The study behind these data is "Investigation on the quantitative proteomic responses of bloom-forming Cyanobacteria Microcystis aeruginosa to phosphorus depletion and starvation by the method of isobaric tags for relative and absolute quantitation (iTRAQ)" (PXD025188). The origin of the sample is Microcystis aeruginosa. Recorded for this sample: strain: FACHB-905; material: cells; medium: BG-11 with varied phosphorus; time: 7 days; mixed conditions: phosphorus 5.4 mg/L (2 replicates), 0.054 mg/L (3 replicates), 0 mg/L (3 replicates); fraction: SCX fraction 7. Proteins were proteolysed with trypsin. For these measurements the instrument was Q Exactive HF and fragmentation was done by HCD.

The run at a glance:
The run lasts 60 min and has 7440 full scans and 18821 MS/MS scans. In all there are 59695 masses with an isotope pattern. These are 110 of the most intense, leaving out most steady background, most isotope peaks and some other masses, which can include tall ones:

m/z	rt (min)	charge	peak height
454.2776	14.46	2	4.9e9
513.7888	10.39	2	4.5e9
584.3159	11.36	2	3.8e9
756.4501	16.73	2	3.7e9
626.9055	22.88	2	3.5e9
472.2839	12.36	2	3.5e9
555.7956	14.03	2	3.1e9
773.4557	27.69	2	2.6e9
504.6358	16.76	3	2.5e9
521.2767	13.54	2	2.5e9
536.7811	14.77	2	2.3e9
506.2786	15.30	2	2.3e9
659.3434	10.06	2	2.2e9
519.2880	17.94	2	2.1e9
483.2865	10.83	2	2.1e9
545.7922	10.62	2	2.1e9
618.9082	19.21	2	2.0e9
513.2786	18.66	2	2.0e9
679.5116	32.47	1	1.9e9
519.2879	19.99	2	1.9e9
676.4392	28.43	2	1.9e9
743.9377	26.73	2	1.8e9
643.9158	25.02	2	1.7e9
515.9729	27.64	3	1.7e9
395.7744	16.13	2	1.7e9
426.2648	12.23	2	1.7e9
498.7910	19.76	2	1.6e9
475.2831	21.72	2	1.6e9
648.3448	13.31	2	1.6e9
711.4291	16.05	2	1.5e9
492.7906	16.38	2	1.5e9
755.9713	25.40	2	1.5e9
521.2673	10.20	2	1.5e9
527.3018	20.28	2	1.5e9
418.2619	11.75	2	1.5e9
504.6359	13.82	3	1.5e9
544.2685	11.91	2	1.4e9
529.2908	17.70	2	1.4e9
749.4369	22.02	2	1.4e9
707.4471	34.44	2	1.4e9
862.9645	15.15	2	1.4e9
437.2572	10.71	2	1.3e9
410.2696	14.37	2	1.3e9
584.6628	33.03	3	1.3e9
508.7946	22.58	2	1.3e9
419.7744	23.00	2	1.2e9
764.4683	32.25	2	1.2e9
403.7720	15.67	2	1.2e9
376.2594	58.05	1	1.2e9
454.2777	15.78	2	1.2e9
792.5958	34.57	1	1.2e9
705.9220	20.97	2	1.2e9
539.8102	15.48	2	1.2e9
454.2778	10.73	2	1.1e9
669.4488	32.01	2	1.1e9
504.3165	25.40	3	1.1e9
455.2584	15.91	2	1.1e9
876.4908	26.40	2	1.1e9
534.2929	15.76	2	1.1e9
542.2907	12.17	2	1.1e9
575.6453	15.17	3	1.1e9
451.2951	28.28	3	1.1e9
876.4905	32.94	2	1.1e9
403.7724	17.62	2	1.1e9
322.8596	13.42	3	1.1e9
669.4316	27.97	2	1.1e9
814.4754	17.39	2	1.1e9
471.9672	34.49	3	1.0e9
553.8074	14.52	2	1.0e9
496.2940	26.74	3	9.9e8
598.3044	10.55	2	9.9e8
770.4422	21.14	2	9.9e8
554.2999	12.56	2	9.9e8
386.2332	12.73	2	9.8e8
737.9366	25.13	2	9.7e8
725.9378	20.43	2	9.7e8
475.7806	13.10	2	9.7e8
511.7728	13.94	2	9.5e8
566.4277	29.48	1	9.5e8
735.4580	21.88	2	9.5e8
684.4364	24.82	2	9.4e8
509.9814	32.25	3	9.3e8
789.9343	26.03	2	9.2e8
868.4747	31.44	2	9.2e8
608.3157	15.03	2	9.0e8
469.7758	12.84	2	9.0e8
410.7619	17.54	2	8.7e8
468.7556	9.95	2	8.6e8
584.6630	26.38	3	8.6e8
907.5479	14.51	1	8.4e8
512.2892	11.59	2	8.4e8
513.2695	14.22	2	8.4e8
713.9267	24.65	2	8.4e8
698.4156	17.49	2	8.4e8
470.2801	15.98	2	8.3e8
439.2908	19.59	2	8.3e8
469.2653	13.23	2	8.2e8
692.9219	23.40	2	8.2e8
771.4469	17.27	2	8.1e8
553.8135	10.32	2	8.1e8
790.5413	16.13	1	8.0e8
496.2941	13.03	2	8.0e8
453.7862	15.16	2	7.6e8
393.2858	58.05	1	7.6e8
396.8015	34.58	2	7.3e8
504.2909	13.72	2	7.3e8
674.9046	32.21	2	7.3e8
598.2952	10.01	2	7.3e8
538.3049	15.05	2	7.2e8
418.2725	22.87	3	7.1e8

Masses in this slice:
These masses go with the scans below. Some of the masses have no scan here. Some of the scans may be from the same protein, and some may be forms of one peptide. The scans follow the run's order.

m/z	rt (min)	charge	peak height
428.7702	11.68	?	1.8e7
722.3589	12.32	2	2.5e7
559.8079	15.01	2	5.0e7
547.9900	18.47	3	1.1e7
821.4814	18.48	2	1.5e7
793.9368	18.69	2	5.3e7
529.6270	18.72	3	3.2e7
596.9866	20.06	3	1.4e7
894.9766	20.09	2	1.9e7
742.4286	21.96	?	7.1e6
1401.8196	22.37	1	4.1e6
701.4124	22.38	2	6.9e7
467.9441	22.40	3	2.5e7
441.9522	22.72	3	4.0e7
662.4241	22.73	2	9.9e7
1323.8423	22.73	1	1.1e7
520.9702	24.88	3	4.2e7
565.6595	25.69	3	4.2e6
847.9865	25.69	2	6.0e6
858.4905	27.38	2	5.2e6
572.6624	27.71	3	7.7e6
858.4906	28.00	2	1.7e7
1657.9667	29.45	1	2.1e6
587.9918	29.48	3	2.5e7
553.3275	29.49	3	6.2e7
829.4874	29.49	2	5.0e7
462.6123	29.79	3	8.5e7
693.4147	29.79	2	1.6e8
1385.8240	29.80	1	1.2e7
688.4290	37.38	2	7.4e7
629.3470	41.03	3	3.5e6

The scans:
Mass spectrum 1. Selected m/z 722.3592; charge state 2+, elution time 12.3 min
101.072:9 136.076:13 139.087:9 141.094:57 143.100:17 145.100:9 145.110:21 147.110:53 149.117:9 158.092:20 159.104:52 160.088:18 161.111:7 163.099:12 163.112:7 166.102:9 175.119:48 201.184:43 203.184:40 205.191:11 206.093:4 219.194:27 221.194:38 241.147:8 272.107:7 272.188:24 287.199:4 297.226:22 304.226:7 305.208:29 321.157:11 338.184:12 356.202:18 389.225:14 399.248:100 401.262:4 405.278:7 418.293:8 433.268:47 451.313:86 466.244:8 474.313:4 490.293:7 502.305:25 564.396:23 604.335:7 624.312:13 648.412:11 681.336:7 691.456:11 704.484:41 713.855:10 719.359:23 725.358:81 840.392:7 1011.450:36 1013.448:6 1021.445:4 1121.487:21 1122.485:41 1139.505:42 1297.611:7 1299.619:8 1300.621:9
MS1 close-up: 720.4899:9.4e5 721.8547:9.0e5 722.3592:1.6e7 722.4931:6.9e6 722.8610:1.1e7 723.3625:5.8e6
Candidates: {"[+304.2054]-QGNDTGTQYR": "confident, 99%"}
From: Peptide methionine sulfoxide reductase MsrA (msrA, B0JW73)
Fragment assignments:
m/z 101.072: imm Q
m/z 136.076: imm Y
m/z 158.092: y1-NH3
m/z 175.119: y1
m/z 321.157: y2-NH3
m/z 338.184: y2
m/z 405.278: a1
m/z 433.268: b1
m/z 466.244: y3
m/z 490.293: b2
m/z 604.335: b3
m/z 624.312: y5
m/z 713.855: precursor-NH3 2+
m/z 719.359: b4
m/z 725.358: y6
m/z 840.392: y7
m/z 1011.450: y9

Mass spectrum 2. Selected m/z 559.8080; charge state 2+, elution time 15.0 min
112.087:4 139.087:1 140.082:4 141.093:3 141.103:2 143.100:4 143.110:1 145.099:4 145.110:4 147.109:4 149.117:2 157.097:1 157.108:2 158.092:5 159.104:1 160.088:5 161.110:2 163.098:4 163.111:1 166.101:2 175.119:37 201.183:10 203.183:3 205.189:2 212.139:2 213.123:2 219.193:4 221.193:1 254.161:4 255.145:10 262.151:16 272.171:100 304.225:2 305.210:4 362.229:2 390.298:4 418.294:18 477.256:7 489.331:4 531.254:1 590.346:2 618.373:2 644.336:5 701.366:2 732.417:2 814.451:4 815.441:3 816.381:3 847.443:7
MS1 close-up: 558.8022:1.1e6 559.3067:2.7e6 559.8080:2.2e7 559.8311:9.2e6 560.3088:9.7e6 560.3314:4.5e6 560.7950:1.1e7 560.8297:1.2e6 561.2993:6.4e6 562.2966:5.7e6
Candidates: {"[+304.2054]-LAENDPR": "likely, 80%"}
From: 1-deoxy-D-xylulose-5-phosphate synthase (dxs, B0JL88), if the peptide is right
Fragment assignments:
m/z 112.087: imm R-NH3
m/z 157.108: y1-H2O
m/z 158.092: y1-NH3
m/z 175.119: y1
m/z 254.161: y2-H2O
m/z 255.145: y2-NH3
m/z 272.171: y2
m/z 305.210: cleaved tag
m/z 390.298: a1
m/z 418.294: b1
m/z 489.331: b2
m/z 618.373: b3
m/z 732.417: b4
m/z 847.443: b5

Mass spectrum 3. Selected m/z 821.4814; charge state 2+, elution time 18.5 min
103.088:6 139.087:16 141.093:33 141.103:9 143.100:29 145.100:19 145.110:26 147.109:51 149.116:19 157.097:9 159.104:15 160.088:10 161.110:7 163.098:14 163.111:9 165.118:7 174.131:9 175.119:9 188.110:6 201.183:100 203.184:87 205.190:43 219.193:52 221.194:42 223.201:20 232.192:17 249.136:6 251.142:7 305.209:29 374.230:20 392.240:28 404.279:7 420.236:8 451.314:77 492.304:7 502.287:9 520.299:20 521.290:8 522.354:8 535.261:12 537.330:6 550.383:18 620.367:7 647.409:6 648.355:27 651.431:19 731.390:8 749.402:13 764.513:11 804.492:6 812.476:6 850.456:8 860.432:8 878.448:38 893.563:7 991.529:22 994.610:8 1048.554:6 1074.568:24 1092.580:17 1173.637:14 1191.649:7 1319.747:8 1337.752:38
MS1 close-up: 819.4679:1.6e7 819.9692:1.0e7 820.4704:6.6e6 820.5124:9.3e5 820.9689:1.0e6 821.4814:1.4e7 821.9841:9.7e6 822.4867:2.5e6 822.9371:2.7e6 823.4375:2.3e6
Candidates: {"[+304.2054]-SQQTELTVK[+304.2054]": "confident, 99%"}
From: Cofactor assembly of complex C subunit B (MAE_08520, B0JQL5)
Fragment assignments:
m/z 305.209: cleaved tag
m/z 392.240: b1
m/z 451.314: y1
m/z 492.304: a2
m/z 502.287: b2-H2O
m/z 520.299: b2
m/z 550.383: y2
m/z 620.367: a3
m/z 648.355: b3
m/z 651.431: y3
m/z 731.390: b4-H2O
m/z 749.402: b4
m/z 764.513: y4
m/z 812.476: precursor-H2O 2+
m/z 850.456: a5
m/z 860.432: b5-H2O
m/z 878.448: b5
m/z 893.563: y5
m/z 991.529: b6
m/z 994.610: y6
m/z 1074.568: b7-H2O
m/z 1092.580: b7
m/z 1173.637: b8-H2O
m/z 1191.649: b8

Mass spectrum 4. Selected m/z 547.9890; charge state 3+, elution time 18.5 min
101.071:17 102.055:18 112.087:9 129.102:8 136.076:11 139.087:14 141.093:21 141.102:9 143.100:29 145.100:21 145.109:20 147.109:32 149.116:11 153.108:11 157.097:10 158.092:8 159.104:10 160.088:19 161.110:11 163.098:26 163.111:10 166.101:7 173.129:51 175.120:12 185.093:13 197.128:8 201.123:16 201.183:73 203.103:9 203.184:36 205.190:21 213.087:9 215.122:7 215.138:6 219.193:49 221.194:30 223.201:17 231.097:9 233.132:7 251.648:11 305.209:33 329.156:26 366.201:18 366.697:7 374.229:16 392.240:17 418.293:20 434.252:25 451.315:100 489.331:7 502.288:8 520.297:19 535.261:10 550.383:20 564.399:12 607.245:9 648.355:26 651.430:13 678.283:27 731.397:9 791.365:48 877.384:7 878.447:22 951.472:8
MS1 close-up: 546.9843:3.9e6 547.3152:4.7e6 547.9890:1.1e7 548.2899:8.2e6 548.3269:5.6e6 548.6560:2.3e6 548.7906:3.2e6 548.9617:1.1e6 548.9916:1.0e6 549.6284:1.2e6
The same neutral mass as scan 3, at another charge and at about the same time. Shared peaks include that scan's b1, b2, b3, b5, y1, y2 and y3.
Candidates: {"[+304.2054]-SQQTELTVK[+304.2054]": "confident, 99%"}
From: Cofactor assembly of complex C subunit B (MAE_08520, B0JQL5)
Fragment assignments:
m/z 101.071: imm Q
m/z 102.055: imm E
m/z 305.209: cleaved tag
m/z 392.240: b1
m/z 451.315: y1
m/z 502.288: b2-H2O
m/z 520.297: b2
m/z 550.383: y2
m/z 648.355: b3
m/z 651.430: y3
m/z 731.397: b4-H2O
m/z 878.447: b5

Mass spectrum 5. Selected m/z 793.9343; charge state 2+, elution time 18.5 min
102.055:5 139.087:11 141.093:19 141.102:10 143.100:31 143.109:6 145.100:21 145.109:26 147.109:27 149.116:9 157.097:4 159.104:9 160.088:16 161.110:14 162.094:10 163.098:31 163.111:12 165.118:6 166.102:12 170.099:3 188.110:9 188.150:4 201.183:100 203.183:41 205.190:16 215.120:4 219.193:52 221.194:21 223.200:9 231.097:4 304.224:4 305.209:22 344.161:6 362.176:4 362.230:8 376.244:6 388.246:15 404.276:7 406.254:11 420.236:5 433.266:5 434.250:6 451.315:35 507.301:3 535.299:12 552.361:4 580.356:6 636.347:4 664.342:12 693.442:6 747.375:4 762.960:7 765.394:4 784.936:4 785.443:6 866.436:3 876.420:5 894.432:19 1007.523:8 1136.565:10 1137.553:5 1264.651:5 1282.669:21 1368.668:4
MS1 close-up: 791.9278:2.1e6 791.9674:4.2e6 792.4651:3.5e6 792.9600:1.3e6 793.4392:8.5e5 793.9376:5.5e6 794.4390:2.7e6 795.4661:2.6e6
Candidates: {"[+304.2054]-TEETELEK[+304.2054]": "confident, 99%"}
From: Protein translocase subunit SecA (secA, B0JLJ4)
Fragment assignments:
m/z 102.055: imm E
m/z 305.209: cleaved tag
m/z 406.254: b1
m/z 451.315: y1
m/z 507.301: a2
m/z 535.299: b2
m/z 580.356: y2
m/z 636.347: a3
m/z 664.342: b3
m/z 693.442: y3
m/z 747.375: b4-H2O
m/z 765.394: b4
m/z 784.936: precursor-H2O 2+
m/z 785.443: precursor-H2O 2+ iso1
m/z 866.436: a5
m/z 876.420: b5-H2O
m/z 894.432: b5
m/z 1007.523: b6
m/z 1136.565: b7

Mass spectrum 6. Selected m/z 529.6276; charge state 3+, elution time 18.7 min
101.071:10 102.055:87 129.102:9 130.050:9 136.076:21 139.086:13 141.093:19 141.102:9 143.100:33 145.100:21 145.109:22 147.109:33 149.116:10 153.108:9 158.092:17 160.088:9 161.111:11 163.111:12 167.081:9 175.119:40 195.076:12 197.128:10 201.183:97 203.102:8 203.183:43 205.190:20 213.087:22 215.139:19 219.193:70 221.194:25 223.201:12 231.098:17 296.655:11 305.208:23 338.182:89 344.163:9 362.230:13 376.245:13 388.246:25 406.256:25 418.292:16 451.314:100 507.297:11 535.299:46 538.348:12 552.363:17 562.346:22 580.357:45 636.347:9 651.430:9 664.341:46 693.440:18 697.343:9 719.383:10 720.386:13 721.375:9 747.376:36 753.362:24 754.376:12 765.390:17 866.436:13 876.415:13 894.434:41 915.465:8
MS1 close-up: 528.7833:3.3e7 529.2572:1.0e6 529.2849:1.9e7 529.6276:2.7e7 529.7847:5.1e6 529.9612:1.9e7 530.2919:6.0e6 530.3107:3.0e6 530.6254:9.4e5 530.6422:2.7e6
Same neutral mass as scan 5, in a different charge state and at about the same time. Shared peaks include that scan's b1, b2, b3, b4, b5, y1, y2 and y3.
Candidates: {"[+304.2054]-TEETELEK[+304.2054]": "confident, 99%"}
From: Protein translocase subunit SecA (secA, B0JLJ4)
Fragment assignments:
m/z 102.055: imm E
m/z 305.208: cleaved tag
m/z 406.256: b1
m/z 451.314: y1
m/z 535.299: b2
m/z 562.346: y2-H2O
m/z 580.357: y2
m/z 636.347: a3
m/z 664.341: b3
m/z 693.440: y3
m/z 747.376: b4-H2O
m/z 765.390: b4
m/z 866.436: a5
m/z 876.415: b5-H2O
m/z 894.434: b5

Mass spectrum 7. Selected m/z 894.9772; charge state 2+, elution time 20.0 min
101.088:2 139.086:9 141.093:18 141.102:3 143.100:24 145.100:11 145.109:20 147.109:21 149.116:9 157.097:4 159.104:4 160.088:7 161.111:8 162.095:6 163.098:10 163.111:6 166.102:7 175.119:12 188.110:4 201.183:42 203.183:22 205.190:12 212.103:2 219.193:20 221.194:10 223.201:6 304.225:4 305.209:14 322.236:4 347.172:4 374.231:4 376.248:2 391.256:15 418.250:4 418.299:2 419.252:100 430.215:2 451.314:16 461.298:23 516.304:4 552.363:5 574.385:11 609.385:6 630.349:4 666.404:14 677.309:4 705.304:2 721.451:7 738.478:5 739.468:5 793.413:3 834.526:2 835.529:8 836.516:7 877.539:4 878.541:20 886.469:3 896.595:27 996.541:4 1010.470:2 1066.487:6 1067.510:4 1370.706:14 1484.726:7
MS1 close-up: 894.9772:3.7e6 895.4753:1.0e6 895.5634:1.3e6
Candidates: {"[+304.2054]-NPGGYC[+57.0215]GLGGTK[+304.2054]": "confident, 99%"}
From: Peptide methionine sulfoxide reductase MsrA (msrA, B0JW73)
Fragment assignments:
m/z 212.103: int(PGG)
m/z 305.209: cleaved tag
m/z 391.256: a1
m/z 419.252: b1
m/z 451.314: y1
m/z 516.304: b2
m/z 552.363: y2
m/z 609.385: y3
m/z 630.349: b4
m/z 666.404: y4
m/z 793.413: b5
m/z 836.516: y6
m/z 886.469: precursor-NH3 2+
m/z 996.541: y7
m/z 1010.470: b7
m/z 1370.706: y11

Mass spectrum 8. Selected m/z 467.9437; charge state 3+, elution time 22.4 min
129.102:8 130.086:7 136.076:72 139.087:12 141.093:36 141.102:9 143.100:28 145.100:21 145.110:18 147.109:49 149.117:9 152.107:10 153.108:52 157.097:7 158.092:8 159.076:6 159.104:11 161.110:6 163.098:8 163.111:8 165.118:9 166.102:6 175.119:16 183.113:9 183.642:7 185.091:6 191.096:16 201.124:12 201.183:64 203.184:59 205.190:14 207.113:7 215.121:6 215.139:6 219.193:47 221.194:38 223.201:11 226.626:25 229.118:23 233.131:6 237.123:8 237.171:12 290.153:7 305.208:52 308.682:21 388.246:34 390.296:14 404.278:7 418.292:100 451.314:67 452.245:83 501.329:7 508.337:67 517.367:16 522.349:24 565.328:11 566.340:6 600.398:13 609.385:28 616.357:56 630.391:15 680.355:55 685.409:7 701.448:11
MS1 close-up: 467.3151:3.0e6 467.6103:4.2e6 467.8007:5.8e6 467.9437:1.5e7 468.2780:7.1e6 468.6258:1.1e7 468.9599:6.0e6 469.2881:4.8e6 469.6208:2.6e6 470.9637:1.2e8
Candidates: {"[+304.2054]-M[+15.9949]LDLTGK[+304.2054]": "confident, 99%"}
From: Enoyl-[acyl-carrier-protein] reductase [NADH] (MAE_01820, B0JRF9)
Fragment assignments:
m/z 305.208: cleaved tag
m/z 451.314: y1
m/z 452.245: b1
m/z 501.329: b2-CH4SO
m/z 508.337: y2
m/z 565.328: b2
m/z 609.385: y3
m/z 616.357: b3-CH4SO
m/z 680.355: b3

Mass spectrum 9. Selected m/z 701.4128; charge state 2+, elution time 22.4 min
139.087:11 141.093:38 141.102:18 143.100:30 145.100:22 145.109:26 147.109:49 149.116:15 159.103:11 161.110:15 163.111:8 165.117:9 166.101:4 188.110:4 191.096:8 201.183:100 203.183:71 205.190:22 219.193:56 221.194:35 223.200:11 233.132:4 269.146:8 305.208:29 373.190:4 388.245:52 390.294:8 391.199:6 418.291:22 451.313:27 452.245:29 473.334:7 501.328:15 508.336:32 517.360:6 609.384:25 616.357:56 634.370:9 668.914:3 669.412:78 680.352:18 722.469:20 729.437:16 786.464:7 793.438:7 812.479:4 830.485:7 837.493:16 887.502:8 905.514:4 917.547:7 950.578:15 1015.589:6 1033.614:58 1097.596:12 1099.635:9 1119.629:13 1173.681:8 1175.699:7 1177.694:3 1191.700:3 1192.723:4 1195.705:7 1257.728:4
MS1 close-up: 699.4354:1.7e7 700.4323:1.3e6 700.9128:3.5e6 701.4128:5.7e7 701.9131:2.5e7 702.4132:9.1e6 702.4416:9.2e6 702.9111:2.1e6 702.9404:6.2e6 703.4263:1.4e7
Same neutral mass as scan 8, in a different charge state and at about the same time. Recurring here: scan 8's b1, b3, y1, y2 and y3.
Candidates: {"[+304.2054]-M[+15.9949]LDLTGK[+304.2054]": "confident, 99%"}
From: Enoyl-[acyl-carrier-protein] reductase [NADH] (MAE_01820, B0JRF9)
Fragment assignments:
m/z 305.208: cleaved tag
m/z 451.313: y1
m/z 452.245: b1
m/z 501.328: b2-CH4SO
m/z 508.336: y2
m/z 609.384: y3
m/z 616.357: b3-CH4SO
m/z 669.412: precursor-CH4SO 2+
m/z 680.352: b3
m/z 722.469: y4
m/z 729.437: b4-CH4SO
m/z 793.438: b4
m/z 830.485: b5-CH4SO
m/z 837.493: y5
m/z 950.578: y6

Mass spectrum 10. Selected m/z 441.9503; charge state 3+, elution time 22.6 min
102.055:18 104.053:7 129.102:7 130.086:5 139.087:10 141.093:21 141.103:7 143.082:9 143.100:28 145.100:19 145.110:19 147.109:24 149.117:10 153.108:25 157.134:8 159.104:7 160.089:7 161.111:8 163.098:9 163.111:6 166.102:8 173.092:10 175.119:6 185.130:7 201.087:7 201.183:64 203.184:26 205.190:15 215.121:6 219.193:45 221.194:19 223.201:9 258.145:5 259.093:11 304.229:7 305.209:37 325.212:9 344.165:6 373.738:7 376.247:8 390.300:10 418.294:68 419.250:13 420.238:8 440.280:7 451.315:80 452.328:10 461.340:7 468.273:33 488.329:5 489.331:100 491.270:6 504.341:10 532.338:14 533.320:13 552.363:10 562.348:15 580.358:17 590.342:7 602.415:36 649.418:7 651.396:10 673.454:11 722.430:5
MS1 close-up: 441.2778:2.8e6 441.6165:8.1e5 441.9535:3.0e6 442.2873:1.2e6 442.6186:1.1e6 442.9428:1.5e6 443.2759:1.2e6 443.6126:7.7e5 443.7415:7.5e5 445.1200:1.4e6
Candidates: {"[+304.2054]-IAIAAEK[+304.2054]": "confident, 99%"}
From: Protein translocase subunit SecA (secA, B0JLJ4)
Fragment assignments:
m/z 102.055: imm E
m/z 305.209: cleaved tag
m/z 390.300: a1
m/z 418.294: b1
m/z 451.315: y1
m/z 461.340: a2
m/z 489.331: b2
m/z 562.348: y2-H2O
m/z 580.358: y2
m/z 602.415: b3
m/z 651.396: y3
m/z 673.454: b4
m/z 722.430: y4

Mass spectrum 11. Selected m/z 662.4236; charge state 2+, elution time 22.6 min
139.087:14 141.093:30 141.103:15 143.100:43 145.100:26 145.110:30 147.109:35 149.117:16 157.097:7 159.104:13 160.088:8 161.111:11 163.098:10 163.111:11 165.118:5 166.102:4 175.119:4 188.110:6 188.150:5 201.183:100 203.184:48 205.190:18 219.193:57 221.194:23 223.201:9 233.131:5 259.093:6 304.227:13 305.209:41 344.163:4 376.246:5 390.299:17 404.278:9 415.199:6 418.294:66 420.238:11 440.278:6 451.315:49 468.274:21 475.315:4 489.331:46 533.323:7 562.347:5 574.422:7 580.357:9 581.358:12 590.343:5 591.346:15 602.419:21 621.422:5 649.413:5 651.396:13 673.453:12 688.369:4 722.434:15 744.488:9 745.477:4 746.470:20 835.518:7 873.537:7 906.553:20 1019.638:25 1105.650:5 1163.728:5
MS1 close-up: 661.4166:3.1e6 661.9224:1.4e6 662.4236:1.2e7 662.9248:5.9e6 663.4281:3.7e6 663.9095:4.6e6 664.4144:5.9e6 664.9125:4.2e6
Same neutral mass as scan 10, in a different charge state and at about the same time. Recurring here: scan 10's b1, b2, b3, b4, y1, y2, y3 and y4.
Candidates: {"[+304.2054]-IAIAAEK[+304.2054]": "confident, 99%"}
From: Protein translocase subunit SecA (secA, B0JLJ4)
Fragment assignments:
m/z 305.209: cleaved tag
m/z 390.299: a1
m/z 418.294: b1
m/z 451.315: y1
m/z 489.331: b2
m/z 562.347: y2-H2O
m/z 574.422: a3
m/z 580.357: y2
m/z 602.419: b3
m/z 651.396: y3
m/z 673.453: b4
m/z 722.434: y4
m/z 744.488: b5
m/z 835.518: y5
m/z 873.537: b6
m/z 906.553: y6

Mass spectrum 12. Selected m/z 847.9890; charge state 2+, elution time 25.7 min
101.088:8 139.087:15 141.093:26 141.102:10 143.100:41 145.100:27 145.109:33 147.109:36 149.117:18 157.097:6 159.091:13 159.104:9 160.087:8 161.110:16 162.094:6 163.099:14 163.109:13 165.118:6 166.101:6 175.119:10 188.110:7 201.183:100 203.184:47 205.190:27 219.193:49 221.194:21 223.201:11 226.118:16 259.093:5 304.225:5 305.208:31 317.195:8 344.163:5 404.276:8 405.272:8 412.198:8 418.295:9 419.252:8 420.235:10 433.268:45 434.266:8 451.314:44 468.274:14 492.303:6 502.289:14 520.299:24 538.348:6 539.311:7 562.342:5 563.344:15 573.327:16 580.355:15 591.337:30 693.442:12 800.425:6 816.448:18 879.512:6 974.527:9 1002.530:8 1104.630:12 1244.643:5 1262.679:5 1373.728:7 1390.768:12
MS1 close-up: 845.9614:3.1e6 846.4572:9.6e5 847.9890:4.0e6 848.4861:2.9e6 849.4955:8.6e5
Candidates: {"[+304.2054]-QSAPQWLEK[+304.2054]": "probable, 95%"}
From: UDP-N-acetylglucosamine--N-acetylmuramyl-(pentapeptide) pyrophosphoryl-undecaprenol N-acetylglucosamine transferase (murG, B0JFZ1)
Fragment assignments:
m/z 159.091: imm W
m/z 305.208: cleaved tag
m/z 405.272: a1
m/z 412.198: int(PQW)
m/z 433.268: b1
m/z 451.314: y1
m/z 492.303: a2
m/z 502.289: b2-H2O
m/z 520.299: b2
m/z 562.342: y2-H2O
m/z 563.344: a3
m/z 573.327: b3-H2O
m/z 580.355: y2
m/z 591.337: b3
m/z 693.442: y3
m/z 816.448: b5
m/z 879.512: y4
m/z 974.527: a6
m/z 1002.530: b6
m/z 1104.630: y6
m/z 1244.643: b8
m/z 1262.679: y8

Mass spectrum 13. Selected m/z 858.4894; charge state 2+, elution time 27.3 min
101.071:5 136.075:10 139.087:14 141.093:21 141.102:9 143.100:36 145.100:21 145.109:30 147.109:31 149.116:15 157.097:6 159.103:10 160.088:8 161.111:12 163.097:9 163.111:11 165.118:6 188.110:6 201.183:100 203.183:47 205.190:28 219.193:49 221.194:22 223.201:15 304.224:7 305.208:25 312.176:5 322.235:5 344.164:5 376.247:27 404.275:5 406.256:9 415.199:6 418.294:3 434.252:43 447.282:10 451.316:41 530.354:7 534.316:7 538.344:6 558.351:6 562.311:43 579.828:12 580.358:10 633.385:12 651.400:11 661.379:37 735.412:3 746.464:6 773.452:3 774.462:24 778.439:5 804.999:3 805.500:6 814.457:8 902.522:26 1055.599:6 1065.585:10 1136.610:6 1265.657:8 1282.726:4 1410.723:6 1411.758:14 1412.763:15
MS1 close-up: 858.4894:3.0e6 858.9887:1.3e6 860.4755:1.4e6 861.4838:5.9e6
Candidates: {"[+304.2054]-EQVLQYAEK[+304.2054]": "confident, 99%"}
From: Protein translocase subunit SecA (secA, B0JLJ4)
Fragment assignments:
m/z 101.071: imm Q
m/z 136.075: imm Y
m/z 406.256: a1
m/z 434.252: b1
m/z 451.316: y1
m/z 534.316: a2
m/z 562.311: b2
m/z 580.358: y2
m/z 633.385: a3
m/z 651.400: y3
m/z 661.379: b3
m/z 746.464: a4
m/z 774.462: b4
m/z 814.457: y4
m/z 902.522: b5
m/z 1055.599: y6
m/z 1065.585: b6
m/z 1136.610: b7
m/z 1265.657: b8
m/z 1282.726: y8

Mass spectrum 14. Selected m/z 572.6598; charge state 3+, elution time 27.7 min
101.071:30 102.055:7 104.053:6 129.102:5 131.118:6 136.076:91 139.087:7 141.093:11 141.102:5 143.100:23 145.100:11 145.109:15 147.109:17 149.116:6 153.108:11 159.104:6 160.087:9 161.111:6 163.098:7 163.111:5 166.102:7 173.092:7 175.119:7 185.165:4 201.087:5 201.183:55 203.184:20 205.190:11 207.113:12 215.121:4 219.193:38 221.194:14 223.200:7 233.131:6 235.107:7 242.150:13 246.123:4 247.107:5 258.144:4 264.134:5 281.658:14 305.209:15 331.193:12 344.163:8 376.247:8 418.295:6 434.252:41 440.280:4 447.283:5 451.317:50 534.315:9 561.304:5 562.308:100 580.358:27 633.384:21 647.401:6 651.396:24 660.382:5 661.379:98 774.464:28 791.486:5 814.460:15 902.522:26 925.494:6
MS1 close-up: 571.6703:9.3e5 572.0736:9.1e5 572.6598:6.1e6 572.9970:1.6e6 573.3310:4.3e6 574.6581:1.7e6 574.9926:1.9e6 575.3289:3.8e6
The same neutral mass as scan 13, at another charge and at about the same time. Shared peaks include scan 13's b2, b3, b4, b5, y1, y2, y3 and y4.
Candidates: {"[+304.2054]-EQVLQYAEK[+304.2054]": "confident, 99%"}
From: Protein translocase subunit SecA (secA, B0JLJ4)
Fragment assignments:
m/z 101.071: imm Q
m/z 102.055: imm E
m/z 136.076: imm Y
m/z 173.092: int(AE-CO)
m/z 201.087: int(AE)
m/z 207.113: int(YA-CO)
m/z 235.107: int(YA)
m/z 242.150: int(LQ)
m/z 305.209: cleaved tag
m/z 434.252: b1
m/z 451.317: y1
m/z 534.315: a2
m/z 562.308: b2
m/z 580.358: y2
m/z 633.384: a3
m/z 651.396: y3
m/z 661.379: b3
m/z 774.464: b4
m/z 814.460: y4
m/z 902.522: b5
m/z 925.494: y5-NH3

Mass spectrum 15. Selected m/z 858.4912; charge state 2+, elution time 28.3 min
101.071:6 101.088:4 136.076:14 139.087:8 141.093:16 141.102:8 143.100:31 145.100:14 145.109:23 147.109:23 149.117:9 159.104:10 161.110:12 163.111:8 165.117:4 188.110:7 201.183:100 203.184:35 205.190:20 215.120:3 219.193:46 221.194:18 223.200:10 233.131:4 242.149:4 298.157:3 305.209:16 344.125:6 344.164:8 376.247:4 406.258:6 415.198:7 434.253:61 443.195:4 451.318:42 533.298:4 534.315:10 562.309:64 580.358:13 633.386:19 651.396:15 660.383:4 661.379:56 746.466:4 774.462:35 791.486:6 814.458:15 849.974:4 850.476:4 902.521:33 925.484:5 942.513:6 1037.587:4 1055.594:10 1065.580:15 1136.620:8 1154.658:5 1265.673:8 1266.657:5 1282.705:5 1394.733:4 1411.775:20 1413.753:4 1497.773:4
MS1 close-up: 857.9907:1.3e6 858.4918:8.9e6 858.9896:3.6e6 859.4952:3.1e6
The same precursor as scan 13. The peaks in common include that scan's b7, b8, y1, y2, y3, y4, y6 and y8.
Candidates: {"[+304.2054]-EQVLQYAEK[+304.2054]": "confident, 99%"}
From: Protein translocase subunit SecA (secA, B0JLJ4)
Fragment assignments:
m/z 101.071: imm Q
m/z 136.076: imm Y
m/z 242.149: int(LQ)
m/z 305.209: cleaved tag
m/z 406.258: a1
m/z 434.253: b1
m/z 451.318: y1
m/z 534.315: a2
m/z 562.309: b2
m/z 580.358: y2
m/z 633.386: a3
m/z 651.396: y3
m/z 661.379: b3
m/z 746.466: a4
m/z 774.462: b4
m/z 814.458: y4
m/z 849.974: precursor-NH3 2+
m/z 850.476: precursor-NH3 2+ iso1
m/z 902.521: b5
m/z 925.484: y5-NH3
m/z 942.513: y5
m/z 1037.587: y6-H2O
m/z 1055.594: y6
m/z 1065.580: b6
m/z 1136.620: b7
m/z 1154.658: y7
m/z 1265.673: b8
m/z 1282.705: y8

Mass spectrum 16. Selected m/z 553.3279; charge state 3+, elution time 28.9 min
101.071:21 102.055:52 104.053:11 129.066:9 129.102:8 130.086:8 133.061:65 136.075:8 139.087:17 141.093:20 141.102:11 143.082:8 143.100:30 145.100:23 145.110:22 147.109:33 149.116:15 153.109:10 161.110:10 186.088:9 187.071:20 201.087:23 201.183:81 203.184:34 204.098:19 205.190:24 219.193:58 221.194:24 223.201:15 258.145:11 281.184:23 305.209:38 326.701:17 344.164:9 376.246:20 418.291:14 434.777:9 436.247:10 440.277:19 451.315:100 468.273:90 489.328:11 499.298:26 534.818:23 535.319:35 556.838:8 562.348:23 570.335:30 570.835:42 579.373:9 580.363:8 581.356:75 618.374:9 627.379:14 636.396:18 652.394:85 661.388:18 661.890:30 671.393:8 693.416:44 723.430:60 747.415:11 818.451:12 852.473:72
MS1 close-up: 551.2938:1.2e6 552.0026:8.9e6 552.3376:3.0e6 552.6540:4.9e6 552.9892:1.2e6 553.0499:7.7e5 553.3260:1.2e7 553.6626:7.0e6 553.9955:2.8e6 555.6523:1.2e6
Candidates: {"[+304.2054]-YLAAELGGQK[+304.2054]": "confident, 99%"}
From: Enoyl-[acyl-carrier-protein] reductase [NADH] (MAE_01820, B0JRF9)
Fragment assignments:
m/z 101.071: imm Q
m/z 102.055: imm E
m/z 136.075: imm Y
m/z 305.209: cleaved tag
m/z 440.277: a1
m/z 451.315: y1
m/z 468.273: b1
m/z 562.348: y2-NH3
m/z 579.373: y2
m/z 581.356: b2
m/z 636.396: y3
m/z 652.394: b3
m/z 693.416: y4
m/z 723.430: b4
m/z 852.473: b5

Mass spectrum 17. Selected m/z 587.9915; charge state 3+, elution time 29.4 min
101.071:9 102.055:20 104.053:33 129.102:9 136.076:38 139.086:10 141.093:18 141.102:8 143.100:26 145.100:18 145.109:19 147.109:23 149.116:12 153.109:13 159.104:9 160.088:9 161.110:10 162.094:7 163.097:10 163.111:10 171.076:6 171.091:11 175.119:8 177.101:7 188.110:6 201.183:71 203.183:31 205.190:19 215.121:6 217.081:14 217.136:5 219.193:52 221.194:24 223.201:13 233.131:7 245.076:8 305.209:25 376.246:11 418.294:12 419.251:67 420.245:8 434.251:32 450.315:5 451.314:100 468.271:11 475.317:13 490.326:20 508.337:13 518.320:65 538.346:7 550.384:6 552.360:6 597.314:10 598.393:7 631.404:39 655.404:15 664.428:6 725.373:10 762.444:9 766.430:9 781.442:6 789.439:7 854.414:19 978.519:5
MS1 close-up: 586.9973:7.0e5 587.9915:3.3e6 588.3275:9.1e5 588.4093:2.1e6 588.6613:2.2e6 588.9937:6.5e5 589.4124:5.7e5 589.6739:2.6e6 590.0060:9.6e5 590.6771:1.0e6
Candidates: {"[+304.2054]-NVLMTDEGFK[+304.2054]": "probable, 95%"}
From: Protein translocase subunit SecA (secA, B0JLJ4)
Fragment assignments:
m/z 102.055: imm E
m/z 104.053: imm M
m/z 305.209: cleaved tag
m/z 419.251: b1
m/z 451.314: y1
m/z 490.326: a2
m/z 518.320: b2
m/z 631.404: b3
m/z 655.404: y3
m/z 762.444: b4
m/z 766.430: y4-H2O
m/z 978.519: b6

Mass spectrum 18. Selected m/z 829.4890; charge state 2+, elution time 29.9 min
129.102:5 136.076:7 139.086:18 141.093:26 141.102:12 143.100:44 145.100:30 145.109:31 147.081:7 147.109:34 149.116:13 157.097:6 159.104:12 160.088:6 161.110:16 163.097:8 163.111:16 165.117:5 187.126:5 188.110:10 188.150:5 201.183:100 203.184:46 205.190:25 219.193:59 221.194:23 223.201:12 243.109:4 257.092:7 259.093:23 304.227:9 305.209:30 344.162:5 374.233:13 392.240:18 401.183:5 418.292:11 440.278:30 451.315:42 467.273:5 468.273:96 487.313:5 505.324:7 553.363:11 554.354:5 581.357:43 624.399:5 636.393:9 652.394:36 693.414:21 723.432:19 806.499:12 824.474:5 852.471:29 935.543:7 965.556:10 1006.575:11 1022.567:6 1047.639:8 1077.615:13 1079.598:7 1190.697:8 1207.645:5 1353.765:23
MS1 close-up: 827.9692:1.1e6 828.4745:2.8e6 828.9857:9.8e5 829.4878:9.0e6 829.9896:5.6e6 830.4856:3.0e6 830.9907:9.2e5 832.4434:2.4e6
The same neutral mass as scan 16, at another charge. The peaks in common include scan 16's b1, b2, b3, b4, b5, y1, y3 and y4.
Candidates: {"[+304.2054]-YLAAELGGQK[+304.2054]": "confident, 99%"}
From: Enoyl-[acyl-carrier-protein] reductase [NADH] (MAE_01820, B0JRF9)
Fragment assignments:
m/z 136.076: imm Y
m/z 243.109: int(GGQ)
m/z 305.209: cleaved tag
m/z 440.278: a1
m/z 451.315: y1
m/z 468.273: b1
m/z 553.363: a2
m/z 581.357: b2
m/z 624.399: a3
m/z 636.393: y3
m/z 652.394: b3
m/z 693.414: y4
m/z 723.432: b4
m/z 806.499: y5
m/z 824.474: a5
m/z 852.471: b5
m/z 935.543: y6
m/z 965.556: b6
m/z 1006.575: y7
m/z 1022.567: b7
m/z 1077.615: y8
m/z 1079.598: b8
m/z 1190.697: y9
m/z 1207.645: b9

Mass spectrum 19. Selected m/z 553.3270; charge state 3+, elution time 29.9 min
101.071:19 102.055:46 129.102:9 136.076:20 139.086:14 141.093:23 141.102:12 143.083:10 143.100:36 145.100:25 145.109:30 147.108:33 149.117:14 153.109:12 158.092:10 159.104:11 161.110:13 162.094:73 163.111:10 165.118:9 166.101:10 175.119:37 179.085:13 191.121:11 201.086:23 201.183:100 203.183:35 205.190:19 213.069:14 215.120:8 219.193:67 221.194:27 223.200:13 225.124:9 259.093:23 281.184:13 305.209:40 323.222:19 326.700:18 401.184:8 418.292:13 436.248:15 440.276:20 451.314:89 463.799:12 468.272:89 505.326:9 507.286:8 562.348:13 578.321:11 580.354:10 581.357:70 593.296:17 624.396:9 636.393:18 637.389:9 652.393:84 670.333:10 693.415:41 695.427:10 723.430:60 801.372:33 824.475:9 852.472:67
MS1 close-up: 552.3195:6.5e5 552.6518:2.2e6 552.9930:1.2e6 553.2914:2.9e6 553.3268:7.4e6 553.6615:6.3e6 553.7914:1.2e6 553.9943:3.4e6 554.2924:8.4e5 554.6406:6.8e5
The same precursor as scan 16. The peaks in common include scan 16's b1, b2, b3, b4, b5, y1, y3 and y4.
Candidates: {"[+304.2054]-YLAAELGGQK[+304.2054]": "confident, 99%"}
From: Enoyl-[acyl-carrier-protein] reductase [NADH] (MAE_01820, B0JRF9)
Fragment assignments:
m/z 101.071: imm Q
m/z 102.055: imm E
m/z 136.076: imm Y
m/z 305.209: cleaved tag
m/z 440.276: a1
m/z 451.314: y1
m/z 468.272: b1
m/z 562.348: y2-NH3
m/z 581.357: b2
m/z 624.396: a3
m/z 636.393: y3
m/z 652.393: b3
m/z 693.415: y4
m/z 723.430: b4
m/z 824.475: a5
m/z 852.472: b5

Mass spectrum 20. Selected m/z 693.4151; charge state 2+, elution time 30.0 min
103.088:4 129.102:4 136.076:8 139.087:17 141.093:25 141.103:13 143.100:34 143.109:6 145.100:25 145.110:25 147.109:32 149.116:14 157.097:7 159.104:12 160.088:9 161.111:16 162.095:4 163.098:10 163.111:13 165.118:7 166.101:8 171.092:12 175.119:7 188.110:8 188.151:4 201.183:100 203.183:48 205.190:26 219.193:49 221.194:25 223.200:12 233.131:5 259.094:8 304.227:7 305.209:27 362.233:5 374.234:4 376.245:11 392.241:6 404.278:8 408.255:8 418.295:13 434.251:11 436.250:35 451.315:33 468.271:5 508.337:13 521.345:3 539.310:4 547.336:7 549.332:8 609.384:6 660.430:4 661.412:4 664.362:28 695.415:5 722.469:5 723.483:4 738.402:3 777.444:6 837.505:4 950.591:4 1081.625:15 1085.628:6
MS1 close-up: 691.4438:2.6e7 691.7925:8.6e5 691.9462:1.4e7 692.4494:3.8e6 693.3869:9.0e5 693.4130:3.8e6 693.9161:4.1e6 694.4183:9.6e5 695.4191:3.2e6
Relative to scan 8, the neutral mass is about 15.99 Da lighter. Shared peaks include scan 8's y1, y2 and y3. Moved by the same mass: that scan's b1 to 436.250, b2 to 549.332, b3 to 664.362.
Candidates: {"[+304.2054]-MLDLTGK[+304.2054]": "confident, 99%"}
From: Enoyl-[acyl-carrier-protein] reductase [NADH] (MAE_01820, B0JRF9)
Fragment assignments:
m/z 305.209: cleaved tag
m/z 408.255: a1
m/z 436.250: b1
m/z 451.315: y1
m/z 508.337: y2
m/z 521.345: a2
m/z 549.332: b2
m/z 609.384: y3
m/z 664.362: b3
m/z 722.469: y4
m/z 777.444: b4

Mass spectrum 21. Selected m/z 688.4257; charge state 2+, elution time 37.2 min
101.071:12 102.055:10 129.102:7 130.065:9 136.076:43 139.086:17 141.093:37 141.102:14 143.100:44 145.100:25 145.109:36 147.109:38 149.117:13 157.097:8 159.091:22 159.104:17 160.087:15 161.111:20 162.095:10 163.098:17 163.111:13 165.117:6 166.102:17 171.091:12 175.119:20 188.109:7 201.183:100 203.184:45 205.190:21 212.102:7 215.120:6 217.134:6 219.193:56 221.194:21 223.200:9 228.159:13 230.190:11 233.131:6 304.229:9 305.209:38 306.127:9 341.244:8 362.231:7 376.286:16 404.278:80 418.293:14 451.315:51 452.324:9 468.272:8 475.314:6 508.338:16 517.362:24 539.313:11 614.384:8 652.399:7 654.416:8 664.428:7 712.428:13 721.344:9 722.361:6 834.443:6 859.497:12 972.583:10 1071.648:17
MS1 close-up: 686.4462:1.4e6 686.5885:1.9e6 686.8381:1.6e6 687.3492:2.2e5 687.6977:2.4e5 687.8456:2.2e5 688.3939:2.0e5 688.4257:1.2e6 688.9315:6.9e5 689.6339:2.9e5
Candidates: {"[+304.2054]-VLFGFGK[+304.2054]": "likely, 75%"}
From: Peptide methionine sulfoxide reductase MsrA (msrA, B0JW73), if the peptide is right
Fragment assignments:
m/z 305.209: cleaved tag
m/z 376.286: a1
m/z 404.278: b1
m/z 451.315: y1
m/z 508.338: y2
m/z 517.362: b2
m/z 664.428: b3
m/z 712.428: y4
m/z 859.497: y5
m/z 972.583: y6

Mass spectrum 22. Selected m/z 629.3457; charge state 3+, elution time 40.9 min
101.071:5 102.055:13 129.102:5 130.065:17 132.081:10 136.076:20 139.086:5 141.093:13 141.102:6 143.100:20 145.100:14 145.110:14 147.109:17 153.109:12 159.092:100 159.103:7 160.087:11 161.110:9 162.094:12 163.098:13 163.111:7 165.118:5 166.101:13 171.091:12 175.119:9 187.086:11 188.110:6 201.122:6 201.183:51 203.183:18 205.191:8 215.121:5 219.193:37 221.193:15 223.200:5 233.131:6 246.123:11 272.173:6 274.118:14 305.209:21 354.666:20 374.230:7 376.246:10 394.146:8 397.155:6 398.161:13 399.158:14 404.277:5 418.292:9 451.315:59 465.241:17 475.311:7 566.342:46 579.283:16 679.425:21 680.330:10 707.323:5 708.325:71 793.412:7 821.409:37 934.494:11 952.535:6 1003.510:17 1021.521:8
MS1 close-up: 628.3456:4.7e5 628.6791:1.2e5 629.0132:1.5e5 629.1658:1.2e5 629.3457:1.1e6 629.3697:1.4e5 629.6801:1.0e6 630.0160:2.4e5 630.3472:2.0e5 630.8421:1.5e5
Candidates: none found

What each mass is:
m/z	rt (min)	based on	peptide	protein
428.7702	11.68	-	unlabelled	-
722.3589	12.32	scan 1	[+304.2054]-QGNDTGTQYR	msrA
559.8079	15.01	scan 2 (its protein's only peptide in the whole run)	[+304.2054]-LAENDPR (uncertain)	dxs, if the peptide is right (rests on one peptide)
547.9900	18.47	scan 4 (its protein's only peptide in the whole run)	[+304.2054]-SQQTELTVK[+304.2054]	Cofactor assembly of complex C subunit B (B0JQL5) (rests on one peptide)
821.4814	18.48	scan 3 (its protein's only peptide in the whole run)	[+304.2054]-SQQTELTVK[+304.2054]	Cofactor assembly of complex C subunit B (B0JQL5) (rests on one peptide)
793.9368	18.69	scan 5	[+304.2054]-TEETELEK[+304.2054]	secA
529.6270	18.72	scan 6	[+304.2054]-TEETELEK[+304.2054]	secA
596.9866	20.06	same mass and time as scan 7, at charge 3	[+304.2054]-NPGGYC[+57.0215]GLGGTK[+304.2054]	msrA
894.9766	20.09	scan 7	[+304.2054]-NPGGYC[+57.0215]GLGGTK[+304.2054]	msrA
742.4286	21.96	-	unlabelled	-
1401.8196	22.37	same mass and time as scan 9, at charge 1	[+304.2054]-M[+15.9949]LDLTGK[+304.2054]	Enoyl-[acyl-carrier-protein] reductase [NADH] (B0JRF9)
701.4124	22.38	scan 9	[+304.2054]-M[+15.9949]LDLTGK[+304.2054]	Enoyl-[acyl-carrier-protein] reductase [NADH] (B0JRF9)
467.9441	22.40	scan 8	[+304.2054]-M[+15.9949]LDLTGK[+304.2054]	Enoyl-[acyl-carrier-protein] reductase [NADH] (B0JRF9)
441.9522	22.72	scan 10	[+304.2054]-IAIAAEK[+304.2054]	secA
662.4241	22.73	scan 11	[+304.2054]-IAIAAEK[+304.2054]	secA
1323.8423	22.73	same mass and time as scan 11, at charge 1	[+304.2054]-IAIAAEK[+304.2054]	secA
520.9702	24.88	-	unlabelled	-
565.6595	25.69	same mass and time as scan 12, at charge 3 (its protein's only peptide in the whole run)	[+304.2054]-QSAPQWLEK[+304.2054]	murG (rests on one peptide)
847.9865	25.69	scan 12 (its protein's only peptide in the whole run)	[+304.2054]-QSAPQWLEK[+304.2054]	murG (rests on one peptide)
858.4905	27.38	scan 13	[+304.2054]-EQVLQYAEK[+304.2054]	secA
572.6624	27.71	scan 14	[+304.2054]-EQVLQYAEK[+304.2054]	secA
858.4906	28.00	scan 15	[+304.2054]-EQVLQYAEK[+304.2054]	secA
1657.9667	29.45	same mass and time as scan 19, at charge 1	[+304.2054]-YLAAELGGQK[+304.2054]	Enoyl-[acyl-carrier-protein] reductase [NADH] (B0JRF9)
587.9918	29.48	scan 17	[+304.2054]-NVLMTDEGFK[+304.2054]	secA
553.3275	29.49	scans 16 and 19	[+304.2054]-YLAAELGGQK[+304.2054]	Enoyl-[acyl-carrier-protein] reductase [NADH] (B0JRF9)
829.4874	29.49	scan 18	[+304.2054]-YLAAELGGQK[+304.2054]	Enoyl-[acyl-carrier-protein] reductase [NADH] (B0JRF9)
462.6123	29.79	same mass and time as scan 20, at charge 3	[+304.2054]-MLDLTGK[+304.2054]	Enoyl-[acyl-carrier-protein] reductase [NADH] (B0JRF9)
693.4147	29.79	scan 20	[+304.2054]-MLDLTGK[+304.2054]	Enoyl-[acyl-carrier-protein] reductase [NADH] (B0JRF9)
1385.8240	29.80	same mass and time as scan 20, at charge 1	[+304.2054]-MLDLTGK[+304.2054]	Enoyl-[acyl-carrier-protein] reductase [NADH] (B0JRF9)
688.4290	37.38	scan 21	[+304.2054]-VLFGFGK[+304.2054] (uncertain)	msrA, if the peptide is right
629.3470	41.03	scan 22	unlabelled	-

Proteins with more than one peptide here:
- Scans 1 and 7: 2 peptides of Peptide methionine sulfoxide reductase MsrA (msrA, B0JW73). These scans cover residues 131-140 and 197-208 of its 220 residues. Scan 21 may belong here too.
- Scans 5, 6, 10, 11, 13, 14, 15 and 17: 4 peptides of Protein translocase subunit SecA (secA, B0JLJ4). These scans cover residues 269-278, 386-393, 604-610 and 769-777 of its 938 residues.
- Scans 8, 9, 16, 18, 19 and 20: 2 peptides of Enoyl-[acyl-carrier-protein] reductase [NADH] (MAE_01820, B0JRF9). These scans cover residues 1-7 and 174-183 of its 258 residues.